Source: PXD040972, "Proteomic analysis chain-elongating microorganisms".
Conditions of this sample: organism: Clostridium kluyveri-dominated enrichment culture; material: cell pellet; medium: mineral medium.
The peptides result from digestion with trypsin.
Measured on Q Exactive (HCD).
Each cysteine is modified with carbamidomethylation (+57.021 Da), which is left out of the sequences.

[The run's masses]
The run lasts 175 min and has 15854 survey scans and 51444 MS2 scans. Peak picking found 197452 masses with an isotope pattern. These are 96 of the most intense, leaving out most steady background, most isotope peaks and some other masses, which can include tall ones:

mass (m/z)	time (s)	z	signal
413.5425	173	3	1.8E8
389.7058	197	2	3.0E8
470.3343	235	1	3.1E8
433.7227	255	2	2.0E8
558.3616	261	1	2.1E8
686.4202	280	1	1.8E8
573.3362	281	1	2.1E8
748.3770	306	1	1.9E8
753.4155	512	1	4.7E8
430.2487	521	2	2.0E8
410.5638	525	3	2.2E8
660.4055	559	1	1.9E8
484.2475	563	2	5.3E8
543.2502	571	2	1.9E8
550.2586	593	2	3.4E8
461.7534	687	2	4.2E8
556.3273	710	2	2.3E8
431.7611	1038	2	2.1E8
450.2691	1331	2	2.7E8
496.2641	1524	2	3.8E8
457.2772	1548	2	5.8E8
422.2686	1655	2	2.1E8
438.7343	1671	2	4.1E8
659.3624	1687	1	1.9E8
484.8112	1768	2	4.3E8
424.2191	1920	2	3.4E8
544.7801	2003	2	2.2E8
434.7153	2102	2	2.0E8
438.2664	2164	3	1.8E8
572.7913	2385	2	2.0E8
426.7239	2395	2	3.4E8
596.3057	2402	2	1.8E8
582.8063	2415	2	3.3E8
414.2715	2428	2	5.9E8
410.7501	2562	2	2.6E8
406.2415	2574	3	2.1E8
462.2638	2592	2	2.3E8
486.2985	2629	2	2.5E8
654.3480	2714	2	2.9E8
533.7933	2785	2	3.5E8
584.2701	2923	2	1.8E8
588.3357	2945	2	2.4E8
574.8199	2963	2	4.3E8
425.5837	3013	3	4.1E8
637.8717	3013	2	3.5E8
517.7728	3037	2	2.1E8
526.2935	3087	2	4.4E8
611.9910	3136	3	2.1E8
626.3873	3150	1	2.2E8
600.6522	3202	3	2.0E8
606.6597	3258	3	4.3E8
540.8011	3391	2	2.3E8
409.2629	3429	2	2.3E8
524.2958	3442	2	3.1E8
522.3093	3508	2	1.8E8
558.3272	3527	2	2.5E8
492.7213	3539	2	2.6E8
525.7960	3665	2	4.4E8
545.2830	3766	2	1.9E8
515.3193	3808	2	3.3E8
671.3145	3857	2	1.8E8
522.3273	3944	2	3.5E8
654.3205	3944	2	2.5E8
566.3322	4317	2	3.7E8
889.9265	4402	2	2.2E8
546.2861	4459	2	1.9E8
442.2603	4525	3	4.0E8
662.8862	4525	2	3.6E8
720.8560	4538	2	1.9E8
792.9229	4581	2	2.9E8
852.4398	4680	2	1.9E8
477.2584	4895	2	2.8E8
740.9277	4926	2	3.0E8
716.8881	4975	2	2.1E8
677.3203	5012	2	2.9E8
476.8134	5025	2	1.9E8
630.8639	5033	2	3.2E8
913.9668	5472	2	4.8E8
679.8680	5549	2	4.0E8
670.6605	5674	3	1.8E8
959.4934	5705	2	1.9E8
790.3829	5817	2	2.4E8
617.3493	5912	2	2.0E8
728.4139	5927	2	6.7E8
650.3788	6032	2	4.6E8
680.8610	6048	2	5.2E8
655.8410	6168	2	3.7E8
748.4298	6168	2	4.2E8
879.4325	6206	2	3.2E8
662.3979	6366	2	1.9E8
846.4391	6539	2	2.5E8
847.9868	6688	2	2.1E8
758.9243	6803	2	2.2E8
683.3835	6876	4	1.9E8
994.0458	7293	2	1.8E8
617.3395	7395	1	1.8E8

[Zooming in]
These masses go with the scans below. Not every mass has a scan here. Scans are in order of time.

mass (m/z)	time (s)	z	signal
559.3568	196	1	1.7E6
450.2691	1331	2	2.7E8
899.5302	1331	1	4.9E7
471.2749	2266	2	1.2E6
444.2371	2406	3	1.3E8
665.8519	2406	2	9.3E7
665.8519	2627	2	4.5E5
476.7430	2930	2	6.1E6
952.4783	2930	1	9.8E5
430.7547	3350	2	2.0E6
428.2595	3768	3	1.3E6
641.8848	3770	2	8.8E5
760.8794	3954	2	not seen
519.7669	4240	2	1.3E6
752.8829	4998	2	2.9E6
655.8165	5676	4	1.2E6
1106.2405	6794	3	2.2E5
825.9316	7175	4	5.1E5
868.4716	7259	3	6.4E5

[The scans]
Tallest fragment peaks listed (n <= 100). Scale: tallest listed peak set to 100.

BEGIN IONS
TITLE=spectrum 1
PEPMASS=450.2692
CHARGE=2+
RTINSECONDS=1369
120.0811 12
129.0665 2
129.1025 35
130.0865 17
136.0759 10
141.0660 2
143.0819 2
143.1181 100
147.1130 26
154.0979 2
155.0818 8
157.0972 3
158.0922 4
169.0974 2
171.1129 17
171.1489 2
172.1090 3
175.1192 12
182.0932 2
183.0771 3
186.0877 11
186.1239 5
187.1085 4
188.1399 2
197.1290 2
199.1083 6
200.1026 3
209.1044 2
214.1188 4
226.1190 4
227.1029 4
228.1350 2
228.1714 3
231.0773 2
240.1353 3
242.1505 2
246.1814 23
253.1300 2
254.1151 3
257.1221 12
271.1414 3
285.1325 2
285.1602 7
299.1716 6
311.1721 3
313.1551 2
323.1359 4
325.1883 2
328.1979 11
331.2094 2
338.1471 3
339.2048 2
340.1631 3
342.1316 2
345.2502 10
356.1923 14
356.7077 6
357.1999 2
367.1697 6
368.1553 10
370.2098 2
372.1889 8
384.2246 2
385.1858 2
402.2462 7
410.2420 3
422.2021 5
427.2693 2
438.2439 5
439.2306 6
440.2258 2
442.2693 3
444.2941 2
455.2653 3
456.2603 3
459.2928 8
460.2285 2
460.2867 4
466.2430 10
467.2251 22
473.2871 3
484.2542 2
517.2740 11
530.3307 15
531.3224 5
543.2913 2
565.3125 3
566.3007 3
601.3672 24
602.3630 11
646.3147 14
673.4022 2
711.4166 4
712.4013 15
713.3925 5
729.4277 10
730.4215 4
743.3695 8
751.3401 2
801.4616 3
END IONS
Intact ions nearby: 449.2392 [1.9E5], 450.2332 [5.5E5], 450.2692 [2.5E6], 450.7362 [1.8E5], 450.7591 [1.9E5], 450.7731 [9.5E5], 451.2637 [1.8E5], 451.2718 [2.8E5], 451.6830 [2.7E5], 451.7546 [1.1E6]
Possible sequences:
- GLQAANVVK [99%]
Interpreted peaks:
147.1130 y1
246.1814 y2
345.2502 y3
459.2928 y4
530.3307 y5
601.3672 y6
729.4277 y7
171.1129 b2
299.1716 b3
370.2098 b4
129.1025 y1-H2O
130.0865 y1-NH3
228.1714 y2-H2O
442.2693 y4-NH3
712.4013 y7-NH3
356.7077 y7-NH3^2
143.1181 a2
271.1414 internal QAA
356.1923 internal AANV
384.2246 internal LQAA
385.1858 internal QAAN

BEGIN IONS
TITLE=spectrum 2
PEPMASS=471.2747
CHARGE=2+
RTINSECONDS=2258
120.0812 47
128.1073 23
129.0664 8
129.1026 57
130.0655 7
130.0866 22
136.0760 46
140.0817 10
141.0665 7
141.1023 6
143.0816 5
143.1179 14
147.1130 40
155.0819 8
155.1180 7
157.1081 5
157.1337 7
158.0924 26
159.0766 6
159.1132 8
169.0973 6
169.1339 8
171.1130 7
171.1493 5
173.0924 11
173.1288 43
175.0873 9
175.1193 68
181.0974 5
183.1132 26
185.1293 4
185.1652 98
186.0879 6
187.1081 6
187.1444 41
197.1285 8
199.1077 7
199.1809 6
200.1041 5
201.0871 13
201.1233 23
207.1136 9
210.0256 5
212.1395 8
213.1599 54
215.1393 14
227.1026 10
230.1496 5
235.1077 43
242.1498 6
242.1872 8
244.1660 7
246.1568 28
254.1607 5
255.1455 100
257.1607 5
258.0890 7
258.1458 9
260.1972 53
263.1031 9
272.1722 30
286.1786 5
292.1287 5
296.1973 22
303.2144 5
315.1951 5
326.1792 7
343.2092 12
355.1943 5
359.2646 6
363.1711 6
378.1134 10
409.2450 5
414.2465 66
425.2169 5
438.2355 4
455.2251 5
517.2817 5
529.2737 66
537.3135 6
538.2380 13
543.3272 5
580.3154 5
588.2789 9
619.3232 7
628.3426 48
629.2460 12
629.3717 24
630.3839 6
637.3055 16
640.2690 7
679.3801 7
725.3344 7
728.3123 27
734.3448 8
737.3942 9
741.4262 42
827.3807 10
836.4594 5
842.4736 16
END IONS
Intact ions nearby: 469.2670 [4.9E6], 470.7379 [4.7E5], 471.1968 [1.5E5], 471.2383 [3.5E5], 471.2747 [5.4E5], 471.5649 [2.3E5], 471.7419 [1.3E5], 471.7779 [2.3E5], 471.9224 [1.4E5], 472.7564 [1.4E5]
Possible sequences:
- VTLVDAAPR [99%]
Interpreted peaks:
175.1193 y1
272.1722 y2
343.2092 y3
414.2465 y4
529.2737 y5
628.3426 y6
741.4262 y7
842.4736 y8
201.1233 b2
157.1081 y1-H2O
158.0924 y1-NH3
254.1607 y2-H2O
255.1455 y2-NH3
326.1792 y3-NH3
183.1132 b2-H2O
296.1973 b3-H2O
173.1288 a2

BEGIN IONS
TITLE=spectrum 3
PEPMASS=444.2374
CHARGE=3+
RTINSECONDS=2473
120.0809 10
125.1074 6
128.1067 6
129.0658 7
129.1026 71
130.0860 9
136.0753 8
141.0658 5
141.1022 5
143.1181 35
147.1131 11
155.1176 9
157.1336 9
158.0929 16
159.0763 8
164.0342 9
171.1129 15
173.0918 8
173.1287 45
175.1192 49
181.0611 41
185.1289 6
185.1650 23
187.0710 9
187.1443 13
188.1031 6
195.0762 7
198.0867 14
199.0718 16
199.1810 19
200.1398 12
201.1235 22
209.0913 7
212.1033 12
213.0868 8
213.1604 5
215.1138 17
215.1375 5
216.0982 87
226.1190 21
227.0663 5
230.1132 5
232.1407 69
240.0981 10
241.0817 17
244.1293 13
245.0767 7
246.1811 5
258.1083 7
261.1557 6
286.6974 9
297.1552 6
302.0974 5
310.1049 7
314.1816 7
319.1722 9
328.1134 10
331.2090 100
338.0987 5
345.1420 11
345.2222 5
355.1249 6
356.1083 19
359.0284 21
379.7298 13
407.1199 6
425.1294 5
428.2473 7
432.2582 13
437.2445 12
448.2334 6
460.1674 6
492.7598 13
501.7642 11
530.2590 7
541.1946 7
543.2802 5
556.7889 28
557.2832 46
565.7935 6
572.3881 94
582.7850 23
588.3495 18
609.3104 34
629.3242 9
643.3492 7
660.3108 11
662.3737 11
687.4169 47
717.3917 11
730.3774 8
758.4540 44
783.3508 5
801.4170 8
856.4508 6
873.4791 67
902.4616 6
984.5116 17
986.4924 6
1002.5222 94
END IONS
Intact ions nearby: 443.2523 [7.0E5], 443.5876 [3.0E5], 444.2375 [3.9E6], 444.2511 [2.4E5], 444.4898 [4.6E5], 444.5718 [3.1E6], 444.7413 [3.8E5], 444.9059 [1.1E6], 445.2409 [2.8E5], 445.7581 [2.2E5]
Possible sequences:
- ISQEDADKIVGR [99%]
Interpreted peaks:
175.1192 y1
232.1407 y2
331.2090 y3
572.3881 y5
286.6974 y5^2
687.4169 y6
758.4540 y7
379.7298 y7^2
873.4791 y8
437.2445 y8^2
1002.5222 y9
501.7642 y9^2
565.7935 y10^2
609.3104 y11^2
201.1235 b2
158.0929 y1-NH3
215.1138 y2-NH3
314.1816 y3-NH3
856.4508 y8-NH3
984.5116 y9-H2O
492.7598 y9-H2O^2
556.7889 y10-H2O^2
557.2832 y10-NH3^2
173.1287 a2
159.0763 internal DA-CO
185.1650 internal IV-CO
187.0710 internal DA
188.1031 internal SQ-CO
198.0867 internal SQ-H2O
213.1604 internal IV
216.0982 internal SQ
227.0663 internal ED-H2O
230.1132 internal QE-CO
240.0981 internal QE-H2O
244.1293 internal DK
245.0767 internal ED
258.1083 internal QE
302.0974 internal DAD
345.1420 internal SQE
428.2473 internal ADKI
460.1674 internal SQED

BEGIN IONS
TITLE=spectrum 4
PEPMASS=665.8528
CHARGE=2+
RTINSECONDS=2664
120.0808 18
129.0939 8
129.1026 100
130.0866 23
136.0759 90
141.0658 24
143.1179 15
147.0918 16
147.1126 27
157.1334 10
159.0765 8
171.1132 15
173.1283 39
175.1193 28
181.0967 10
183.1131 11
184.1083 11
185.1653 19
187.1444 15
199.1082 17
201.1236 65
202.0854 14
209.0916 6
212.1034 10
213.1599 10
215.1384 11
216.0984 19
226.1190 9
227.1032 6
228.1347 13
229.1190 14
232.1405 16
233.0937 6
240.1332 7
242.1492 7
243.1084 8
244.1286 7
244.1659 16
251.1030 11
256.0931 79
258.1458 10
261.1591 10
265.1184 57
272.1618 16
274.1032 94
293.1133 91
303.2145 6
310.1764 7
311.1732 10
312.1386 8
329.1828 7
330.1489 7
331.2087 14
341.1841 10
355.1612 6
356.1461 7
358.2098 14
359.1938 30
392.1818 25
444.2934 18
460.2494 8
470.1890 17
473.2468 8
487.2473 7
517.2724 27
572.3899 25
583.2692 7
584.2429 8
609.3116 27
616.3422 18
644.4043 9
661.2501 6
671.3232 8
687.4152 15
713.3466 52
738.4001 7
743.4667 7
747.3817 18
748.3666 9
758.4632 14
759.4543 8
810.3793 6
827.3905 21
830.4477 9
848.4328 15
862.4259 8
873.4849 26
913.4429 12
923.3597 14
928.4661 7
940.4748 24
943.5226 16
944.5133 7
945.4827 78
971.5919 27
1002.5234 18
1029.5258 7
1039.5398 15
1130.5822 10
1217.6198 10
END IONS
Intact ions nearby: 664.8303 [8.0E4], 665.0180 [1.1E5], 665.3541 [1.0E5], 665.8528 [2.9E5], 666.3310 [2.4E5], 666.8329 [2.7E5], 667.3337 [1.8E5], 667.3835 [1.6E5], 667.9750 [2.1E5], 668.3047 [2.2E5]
Same neutral mass as scan 3, at another charge, but 3 min later. Recurring here: scan 3's y1, y2, y3, y5, y6, y8, y9 and y11^2.
Possible sequences:
- ISQEDADKIVGR [99%]
Interpreted peaks:
175.1193 y1
232.1405 y2
331.2087 y3
444.2934 y4
572.3899 y5
687.4152 y6
873.4849 y8
1002.5234 y9
1130.5822 y10
1217.6198 y11
609.3116 y11^2
201.1236 b2
329.1828 b3
183.1131 b2-H2O
311.1732 b3-H2O
173.1283 a2
Probable second peptide in the scan: YEVLNPEENPK, 2+, precursor 666.33. Ions: y1 147.1126, y2 244.1659, b2 293.1133, y3 358.2098, b3 392.1818, y6 713.3466, y7 827.3905, y8 940.4748, y9 1039.5398

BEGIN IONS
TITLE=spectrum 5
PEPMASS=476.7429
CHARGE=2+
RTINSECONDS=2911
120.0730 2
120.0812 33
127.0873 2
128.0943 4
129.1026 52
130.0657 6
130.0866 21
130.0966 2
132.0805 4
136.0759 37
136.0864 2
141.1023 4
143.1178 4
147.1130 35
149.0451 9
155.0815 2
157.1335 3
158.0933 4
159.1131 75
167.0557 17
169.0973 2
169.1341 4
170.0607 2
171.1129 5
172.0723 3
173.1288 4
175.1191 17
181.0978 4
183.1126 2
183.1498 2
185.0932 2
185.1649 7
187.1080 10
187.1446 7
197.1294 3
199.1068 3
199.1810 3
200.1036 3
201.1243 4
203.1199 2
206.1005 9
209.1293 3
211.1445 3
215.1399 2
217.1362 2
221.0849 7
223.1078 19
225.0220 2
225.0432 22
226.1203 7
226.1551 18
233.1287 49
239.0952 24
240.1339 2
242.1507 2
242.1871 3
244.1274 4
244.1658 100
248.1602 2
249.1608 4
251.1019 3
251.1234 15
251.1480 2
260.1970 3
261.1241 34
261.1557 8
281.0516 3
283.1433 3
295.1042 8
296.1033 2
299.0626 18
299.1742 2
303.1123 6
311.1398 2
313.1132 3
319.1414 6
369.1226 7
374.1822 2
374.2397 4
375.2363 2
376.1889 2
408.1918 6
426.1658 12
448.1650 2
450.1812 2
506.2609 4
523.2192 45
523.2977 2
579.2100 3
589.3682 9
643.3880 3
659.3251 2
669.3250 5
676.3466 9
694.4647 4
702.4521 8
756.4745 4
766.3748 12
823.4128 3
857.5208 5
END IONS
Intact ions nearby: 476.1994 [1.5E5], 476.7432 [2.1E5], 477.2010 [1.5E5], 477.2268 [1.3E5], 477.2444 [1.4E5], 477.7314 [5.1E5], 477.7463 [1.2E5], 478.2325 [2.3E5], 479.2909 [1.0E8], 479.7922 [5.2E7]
Possible sequences:
- SVPYFDPK [95%]
Interpreted peaks:
147.1130 y1
244.1658 y2
506.2609 y4
669.3250 y5
766.3748 y6
187.1080 b2
129.1026 y1-H2O
130.0866 y1-NH3
226.1551 y2-H2O
169.0973 b2-H2O
159.1131 a2
408.1918 internal PYF
426.1658 internal YFD
523.2192 internal PYFD
120.0812 imm(F)
136.0759 imm(Y)

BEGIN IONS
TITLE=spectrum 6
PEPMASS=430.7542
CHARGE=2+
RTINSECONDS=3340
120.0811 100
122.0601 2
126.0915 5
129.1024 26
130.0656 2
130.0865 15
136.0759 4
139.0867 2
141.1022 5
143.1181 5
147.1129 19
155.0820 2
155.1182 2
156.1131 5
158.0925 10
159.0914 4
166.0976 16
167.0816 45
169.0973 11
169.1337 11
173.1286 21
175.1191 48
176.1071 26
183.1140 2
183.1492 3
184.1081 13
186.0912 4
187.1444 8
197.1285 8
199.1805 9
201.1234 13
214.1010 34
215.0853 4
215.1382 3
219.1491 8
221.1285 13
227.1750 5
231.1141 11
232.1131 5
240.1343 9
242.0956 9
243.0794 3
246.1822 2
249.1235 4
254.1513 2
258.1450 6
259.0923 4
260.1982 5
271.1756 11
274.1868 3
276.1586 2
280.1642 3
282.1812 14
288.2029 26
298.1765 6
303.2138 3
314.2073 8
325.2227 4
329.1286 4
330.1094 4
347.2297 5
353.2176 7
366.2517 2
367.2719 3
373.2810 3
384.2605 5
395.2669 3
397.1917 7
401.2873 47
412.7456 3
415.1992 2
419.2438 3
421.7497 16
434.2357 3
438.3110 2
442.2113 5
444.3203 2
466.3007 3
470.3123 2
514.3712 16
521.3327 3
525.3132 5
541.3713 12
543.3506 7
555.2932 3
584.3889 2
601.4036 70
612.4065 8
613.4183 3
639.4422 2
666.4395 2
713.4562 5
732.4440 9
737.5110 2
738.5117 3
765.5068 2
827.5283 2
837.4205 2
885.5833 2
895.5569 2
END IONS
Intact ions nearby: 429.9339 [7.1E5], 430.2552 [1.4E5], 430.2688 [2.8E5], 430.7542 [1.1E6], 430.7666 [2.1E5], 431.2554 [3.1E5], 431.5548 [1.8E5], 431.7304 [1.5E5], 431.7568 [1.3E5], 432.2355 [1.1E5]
Possible sequences:
- QMSLLLR [98%]
Interpreted peaks:
175.1191 y1
288.2029 y2
401.2873 y3
514.3712 y4
601.4036 y5
732.4440 y6
158.0925 y1-NH3
271.1756 y2-NH3
384.2605 y3-NH3
242.0956 b2-H2O
243.0794 b2-NH3
329.1286 b3-H2O
330.1094 b3-NH3
442.2113 b4-H2O
555.2932 b5-H2O
232.1131 a2
421.7497 parent-H2O^2
314.2073 internal SLL

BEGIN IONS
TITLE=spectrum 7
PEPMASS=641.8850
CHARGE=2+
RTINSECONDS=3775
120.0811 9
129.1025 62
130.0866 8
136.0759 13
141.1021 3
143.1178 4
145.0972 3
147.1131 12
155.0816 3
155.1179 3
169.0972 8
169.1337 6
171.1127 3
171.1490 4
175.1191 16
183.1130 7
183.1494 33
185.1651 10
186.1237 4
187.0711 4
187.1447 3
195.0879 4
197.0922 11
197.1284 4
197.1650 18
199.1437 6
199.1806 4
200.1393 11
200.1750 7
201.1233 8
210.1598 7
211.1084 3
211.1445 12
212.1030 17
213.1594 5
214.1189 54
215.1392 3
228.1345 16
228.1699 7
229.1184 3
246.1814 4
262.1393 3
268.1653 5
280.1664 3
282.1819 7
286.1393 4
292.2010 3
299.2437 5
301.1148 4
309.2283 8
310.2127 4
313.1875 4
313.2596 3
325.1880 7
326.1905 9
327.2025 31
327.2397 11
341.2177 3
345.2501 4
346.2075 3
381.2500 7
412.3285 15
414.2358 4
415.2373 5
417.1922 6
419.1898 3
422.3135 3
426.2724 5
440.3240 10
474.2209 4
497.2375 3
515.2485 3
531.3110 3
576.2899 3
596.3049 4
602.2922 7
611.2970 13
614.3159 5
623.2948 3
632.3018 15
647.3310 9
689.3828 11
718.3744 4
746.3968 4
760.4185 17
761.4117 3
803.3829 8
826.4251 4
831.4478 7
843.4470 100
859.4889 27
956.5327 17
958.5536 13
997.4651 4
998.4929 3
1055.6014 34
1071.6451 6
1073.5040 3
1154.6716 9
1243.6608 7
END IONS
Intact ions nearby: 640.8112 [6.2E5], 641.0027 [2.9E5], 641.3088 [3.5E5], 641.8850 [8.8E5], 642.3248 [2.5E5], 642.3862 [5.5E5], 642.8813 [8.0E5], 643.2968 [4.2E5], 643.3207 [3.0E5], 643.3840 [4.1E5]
Possible sequences:
- KVVIPVAGWGTR [99%]
Interpreted peaks:
175.1191 y1
576.2899 y5
647.3310 y6
746.3968 y7
843.4470 y8
956.5327 y9
1055.6014 y10
1154.6716 y11
228.1699 b2
327.2397 b3
440.3240 b4
826.4251 y8-NH3
210.1598 b2-H2O
211.1445 b2-NH3
309.2283 b3-H2O
310.2127 b3-NH3
422.3135 b4-H2O
200.1750 a2
299.2437 a3
412.3285 a4
228.1345 internal VAG
268.1653 internal PVA
325.1880 internal PVAG
381.2500 internal IPVA

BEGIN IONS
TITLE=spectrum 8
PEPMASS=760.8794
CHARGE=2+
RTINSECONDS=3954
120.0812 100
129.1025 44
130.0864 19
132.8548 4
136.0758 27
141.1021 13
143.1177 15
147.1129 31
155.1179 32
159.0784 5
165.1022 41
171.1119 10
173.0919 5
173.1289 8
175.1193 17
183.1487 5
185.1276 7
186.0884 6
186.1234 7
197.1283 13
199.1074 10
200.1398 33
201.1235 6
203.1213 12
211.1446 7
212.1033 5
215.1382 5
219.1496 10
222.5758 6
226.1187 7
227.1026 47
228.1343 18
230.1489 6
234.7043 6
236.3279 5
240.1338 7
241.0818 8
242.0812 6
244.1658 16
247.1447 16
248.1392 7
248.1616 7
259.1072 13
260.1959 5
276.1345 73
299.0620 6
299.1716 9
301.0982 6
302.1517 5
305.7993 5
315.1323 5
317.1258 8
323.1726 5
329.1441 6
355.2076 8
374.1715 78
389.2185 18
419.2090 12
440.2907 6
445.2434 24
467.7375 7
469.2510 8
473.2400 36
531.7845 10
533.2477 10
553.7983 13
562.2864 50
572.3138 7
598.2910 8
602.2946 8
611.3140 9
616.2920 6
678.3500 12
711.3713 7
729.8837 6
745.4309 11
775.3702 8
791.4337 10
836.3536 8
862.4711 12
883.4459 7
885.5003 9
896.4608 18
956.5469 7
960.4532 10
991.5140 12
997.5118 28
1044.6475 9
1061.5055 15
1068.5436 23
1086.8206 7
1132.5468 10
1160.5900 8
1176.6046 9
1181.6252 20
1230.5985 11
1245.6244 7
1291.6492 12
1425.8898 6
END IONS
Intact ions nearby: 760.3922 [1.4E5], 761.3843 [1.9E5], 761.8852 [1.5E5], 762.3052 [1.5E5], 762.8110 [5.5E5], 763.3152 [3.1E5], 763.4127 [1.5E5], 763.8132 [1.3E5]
Possible sequences:
- FQLATGQLENPM(+15.99)R [99%]
Interpreted peaks:
175.1193 y1
419.2090 y3
533.2477 y4
775.3702 y6
960.4532 y8
1061.5055 y9
1132.5468 y10
1245.6244 y11
276.1345 b2
389.2185 b3
355.2076 y3-CH4SO
469.2510 y4-CH4SO
598.2910 y5-CH4SO
896.4608 y8-CH4SO
997.5118 y9-CH4SO
1068.5436 y10-CH4SO
1181.6252 y11-CH4SO
678.3500 y12-H2O^2
259.1072 b2-NH3
248.1392 a2
299.1716 internal GQL
120.0812 imm(F)

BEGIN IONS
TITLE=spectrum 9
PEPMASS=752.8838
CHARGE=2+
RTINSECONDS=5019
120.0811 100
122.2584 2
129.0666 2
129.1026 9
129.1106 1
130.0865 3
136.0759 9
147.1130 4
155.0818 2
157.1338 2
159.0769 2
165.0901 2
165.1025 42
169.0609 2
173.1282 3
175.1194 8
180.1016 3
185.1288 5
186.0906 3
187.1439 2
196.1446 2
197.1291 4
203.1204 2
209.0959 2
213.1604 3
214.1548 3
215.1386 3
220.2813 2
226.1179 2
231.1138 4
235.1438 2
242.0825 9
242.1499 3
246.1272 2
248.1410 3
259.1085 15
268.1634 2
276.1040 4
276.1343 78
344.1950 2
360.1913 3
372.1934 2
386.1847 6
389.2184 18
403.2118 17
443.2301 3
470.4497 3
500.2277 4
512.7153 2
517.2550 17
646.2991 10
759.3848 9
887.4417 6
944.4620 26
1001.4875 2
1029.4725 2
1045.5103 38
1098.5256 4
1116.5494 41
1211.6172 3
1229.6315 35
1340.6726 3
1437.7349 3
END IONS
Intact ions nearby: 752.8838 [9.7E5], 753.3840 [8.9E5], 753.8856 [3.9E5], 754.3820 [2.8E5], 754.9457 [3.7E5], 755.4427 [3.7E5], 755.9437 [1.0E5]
Relative to scan 8, the neutral mass is about 15.99 Da lighter. Shared peaks include scan 8's b2, b3 and y1. Moved by the same mass: that scan's y3 to 403.2118, y4 to 517.2550, y6 to 759.3848, y8 to 944.4620, y9 to 1045.5103.
Possible sequences:
- FQLATGQLENPMR [99%]
Interpreted peaks:
175.1194 y1
403.2118 y3
517.2550 y4
646.2991 y5
759.3848 y6
887.4417 y7
944.4620 y8
1045.5103 y9
1116.5494 y10
1229.6315 y11
276.1343 b2
389.2184 b3
386.1847 y3-NH3
500.2277 y4-NH3
1211.6172 y11-H2O
1340.6726 y12-NH3
259.1085 b2-NH3
372.1934 b3-NH3
443.2301 b4-NH3
248.1410 a2
157.1338 internal LA-CO
159.0769 internal TG
185.1288 internal LA
214.1548 internal QL-CO
242.1499 internal QL
120.0811 imm(F)

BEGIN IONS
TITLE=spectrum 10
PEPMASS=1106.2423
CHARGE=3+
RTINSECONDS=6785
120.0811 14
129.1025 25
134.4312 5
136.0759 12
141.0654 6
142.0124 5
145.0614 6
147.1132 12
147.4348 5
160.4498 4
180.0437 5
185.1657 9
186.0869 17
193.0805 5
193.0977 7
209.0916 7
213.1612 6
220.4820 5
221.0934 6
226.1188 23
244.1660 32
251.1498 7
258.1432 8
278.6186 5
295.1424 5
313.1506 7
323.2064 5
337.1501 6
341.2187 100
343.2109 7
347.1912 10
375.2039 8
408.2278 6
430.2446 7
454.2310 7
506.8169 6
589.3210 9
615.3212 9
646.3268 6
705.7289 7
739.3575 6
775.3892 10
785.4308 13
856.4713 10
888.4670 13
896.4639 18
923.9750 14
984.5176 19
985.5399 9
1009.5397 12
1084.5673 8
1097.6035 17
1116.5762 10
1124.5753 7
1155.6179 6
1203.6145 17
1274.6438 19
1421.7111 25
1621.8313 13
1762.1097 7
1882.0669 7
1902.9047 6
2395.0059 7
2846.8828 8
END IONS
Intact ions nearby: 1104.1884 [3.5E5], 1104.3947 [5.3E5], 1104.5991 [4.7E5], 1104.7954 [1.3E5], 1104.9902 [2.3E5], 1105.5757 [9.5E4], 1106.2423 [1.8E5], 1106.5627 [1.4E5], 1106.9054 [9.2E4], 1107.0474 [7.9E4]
Possible sequences:
- VLGDNFIHISDM(+15.99)DYIVESSRPILELTPPK at M+2 [90%]
Interpreted peaks:
147.1132 y1
244.1660 y2
341.2187 y3
213.1612 b2
646.3268 b6
896.4639 b8
1009.5397 b9
129.1025 y1-H2O
323.2064 y3-H2O
185.1657 a2
375.2039 internal NFI
120.0811 imm(F)
136.0759 imm(Y)

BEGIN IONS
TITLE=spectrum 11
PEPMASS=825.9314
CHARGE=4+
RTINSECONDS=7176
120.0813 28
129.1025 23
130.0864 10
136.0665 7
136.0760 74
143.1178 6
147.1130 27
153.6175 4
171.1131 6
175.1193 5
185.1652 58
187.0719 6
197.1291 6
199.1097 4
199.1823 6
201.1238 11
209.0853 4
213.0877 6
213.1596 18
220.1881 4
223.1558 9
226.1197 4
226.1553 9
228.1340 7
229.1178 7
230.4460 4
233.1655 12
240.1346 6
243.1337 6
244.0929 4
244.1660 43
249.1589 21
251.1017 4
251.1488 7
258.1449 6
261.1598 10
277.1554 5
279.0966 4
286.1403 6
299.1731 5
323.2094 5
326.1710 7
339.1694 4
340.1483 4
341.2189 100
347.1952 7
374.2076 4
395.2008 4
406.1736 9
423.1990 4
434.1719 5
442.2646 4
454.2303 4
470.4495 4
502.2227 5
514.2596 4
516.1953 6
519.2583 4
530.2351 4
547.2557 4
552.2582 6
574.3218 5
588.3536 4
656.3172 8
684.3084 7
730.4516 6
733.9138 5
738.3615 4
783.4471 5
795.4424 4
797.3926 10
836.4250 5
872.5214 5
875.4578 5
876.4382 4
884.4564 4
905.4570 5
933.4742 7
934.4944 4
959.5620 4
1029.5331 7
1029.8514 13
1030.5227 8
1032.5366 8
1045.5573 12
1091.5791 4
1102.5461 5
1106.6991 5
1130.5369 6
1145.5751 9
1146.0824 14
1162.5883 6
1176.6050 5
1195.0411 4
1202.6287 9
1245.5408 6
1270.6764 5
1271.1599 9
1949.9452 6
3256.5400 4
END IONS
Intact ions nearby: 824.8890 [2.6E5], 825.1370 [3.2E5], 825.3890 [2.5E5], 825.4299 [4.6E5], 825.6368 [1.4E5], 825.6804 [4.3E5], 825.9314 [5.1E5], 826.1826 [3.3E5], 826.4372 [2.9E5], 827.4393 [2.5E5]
Possible sequences:
- VLGDNFIHISDMDYIVESSRPILELTPPK at M+2 [80%]
- VLGDN(+0.98)FIHISDMDYIVESSRPILELTPPK at M+1 [10%]
The extra dalton could be deamidation or an isotope peak.
Interpreted peaks, assuming the first:
147.1130 y1
244.1660 y2
341.2189 y3
171.1131 y3^2
442.2646 y4
733.9138 y13^2
783.4471 y14^2
1145.5751 y20^2
1029.5331 y27^3
213.1596 b2
129.1025 y1-H2O
130.0864 y1-NH3
226.1553 y2-H2O
323.2094 y3-H2O
185.1652 a2
199.1097 internal TP
201.1238 internal IS
223.1558 internal IH-CO
229.1178 internal VE
233.1655 internal FI-CO
243.1337 internal LE
249.1589 internal YI-CO
251.1017 internal DY-CO
251.1488 internal IH
261.1598 internal FI
277.1554 internal YI
279.0966 internal DY
286.1403 internal LGD
120.0813 imm(F)
136.0760 imm(Y)
1146.0824 y20^2+i

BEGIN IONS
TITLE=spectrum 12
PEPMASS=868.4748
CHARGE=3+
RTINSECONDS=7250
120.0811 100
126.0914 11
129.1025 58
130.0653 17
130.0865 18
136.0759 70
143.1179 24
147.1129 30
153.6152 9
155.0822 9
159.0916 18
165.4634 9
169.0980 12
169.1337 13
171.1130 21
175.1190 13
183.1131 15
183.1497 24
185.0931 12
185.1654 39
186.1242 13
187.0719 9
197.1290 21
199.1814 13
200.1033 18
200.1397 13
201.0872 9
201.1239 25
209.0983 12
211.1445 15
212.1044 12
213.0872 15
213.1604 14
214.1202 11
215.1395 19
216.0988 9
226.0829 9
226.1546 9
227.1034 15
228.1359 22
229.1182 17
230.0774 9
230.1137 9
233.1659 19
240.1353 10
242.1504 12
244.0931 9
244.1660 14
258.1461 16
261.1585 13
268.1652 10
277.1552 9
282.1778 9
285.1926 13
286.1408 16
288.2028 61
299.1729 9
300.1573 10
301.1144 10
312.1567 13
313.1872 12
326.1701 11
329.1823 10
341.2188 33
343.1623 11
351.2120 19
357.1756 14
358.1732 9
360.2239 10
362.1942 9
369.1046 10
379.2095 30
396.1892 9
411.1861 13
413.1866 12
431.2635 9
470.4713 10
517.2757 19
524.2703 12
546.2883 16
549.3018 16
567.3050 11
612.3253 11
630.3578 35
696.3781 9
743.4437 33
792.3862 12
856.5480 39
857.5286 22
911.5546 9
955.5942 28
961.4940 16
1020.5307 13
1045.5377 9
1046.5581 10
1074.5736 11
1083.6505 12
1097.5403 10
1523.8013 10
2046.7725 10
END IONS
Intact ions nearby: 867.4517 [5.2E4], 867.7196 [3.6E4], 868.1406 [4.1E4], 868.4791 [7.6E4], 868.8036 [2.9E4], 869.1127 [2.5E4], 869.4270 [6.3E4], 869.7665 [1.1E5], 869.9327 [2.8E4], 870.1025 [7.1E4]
Possible sequences:
- HAGIPWELGLSETQQVLLLNDLR at M+1 [98%]
Interpreted peaks:
175.1190 y1
288.2028 y2
517.2757 y4
630.3578 y5
743.4437 y6
955.5942 y8
1083.6505 y9
379.2095 b4
961.4940 b9
1074.5736 b10
351.2120 a4
159.0916 imm(W)

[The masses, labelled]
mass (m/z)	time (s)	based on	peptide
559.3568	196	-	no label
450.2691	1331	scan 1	GLQAANVVK
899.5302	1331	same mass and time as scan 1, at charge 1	GLQAANVVK
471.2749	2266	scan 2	VTLVDAAPR
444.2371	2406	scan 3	ISQEDADKIVGR
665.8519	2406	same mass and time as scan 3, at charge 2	ISQEDADKIVGR
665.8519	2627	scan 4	ISQEDADKIVGR
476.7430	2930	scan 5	SVPYFDPK
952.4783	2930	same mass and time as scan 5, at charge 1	SVPYFDPK
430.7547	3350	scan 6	QMSLLLR
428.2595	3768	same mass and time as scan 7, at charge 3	KVVIPVAGWGTR
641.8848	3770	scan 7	KVVIPVAGWGTR
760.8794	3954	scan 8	FQLATGQLENPM(+15.99)R
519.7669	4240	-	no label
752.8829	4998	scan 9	FQLATGQLENPMR
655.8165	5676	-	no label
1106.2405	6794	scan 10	VLGDNFIHISDM(+15.99)DYIVESSRPILELTPPK at M+2
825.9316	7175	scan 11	VLGDNFIHISDMDYIVESSRPILELTPPK at M+2 (uncertain)
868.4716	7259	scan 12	HAGIPWELGLSETQQVLLLNDLR at M+1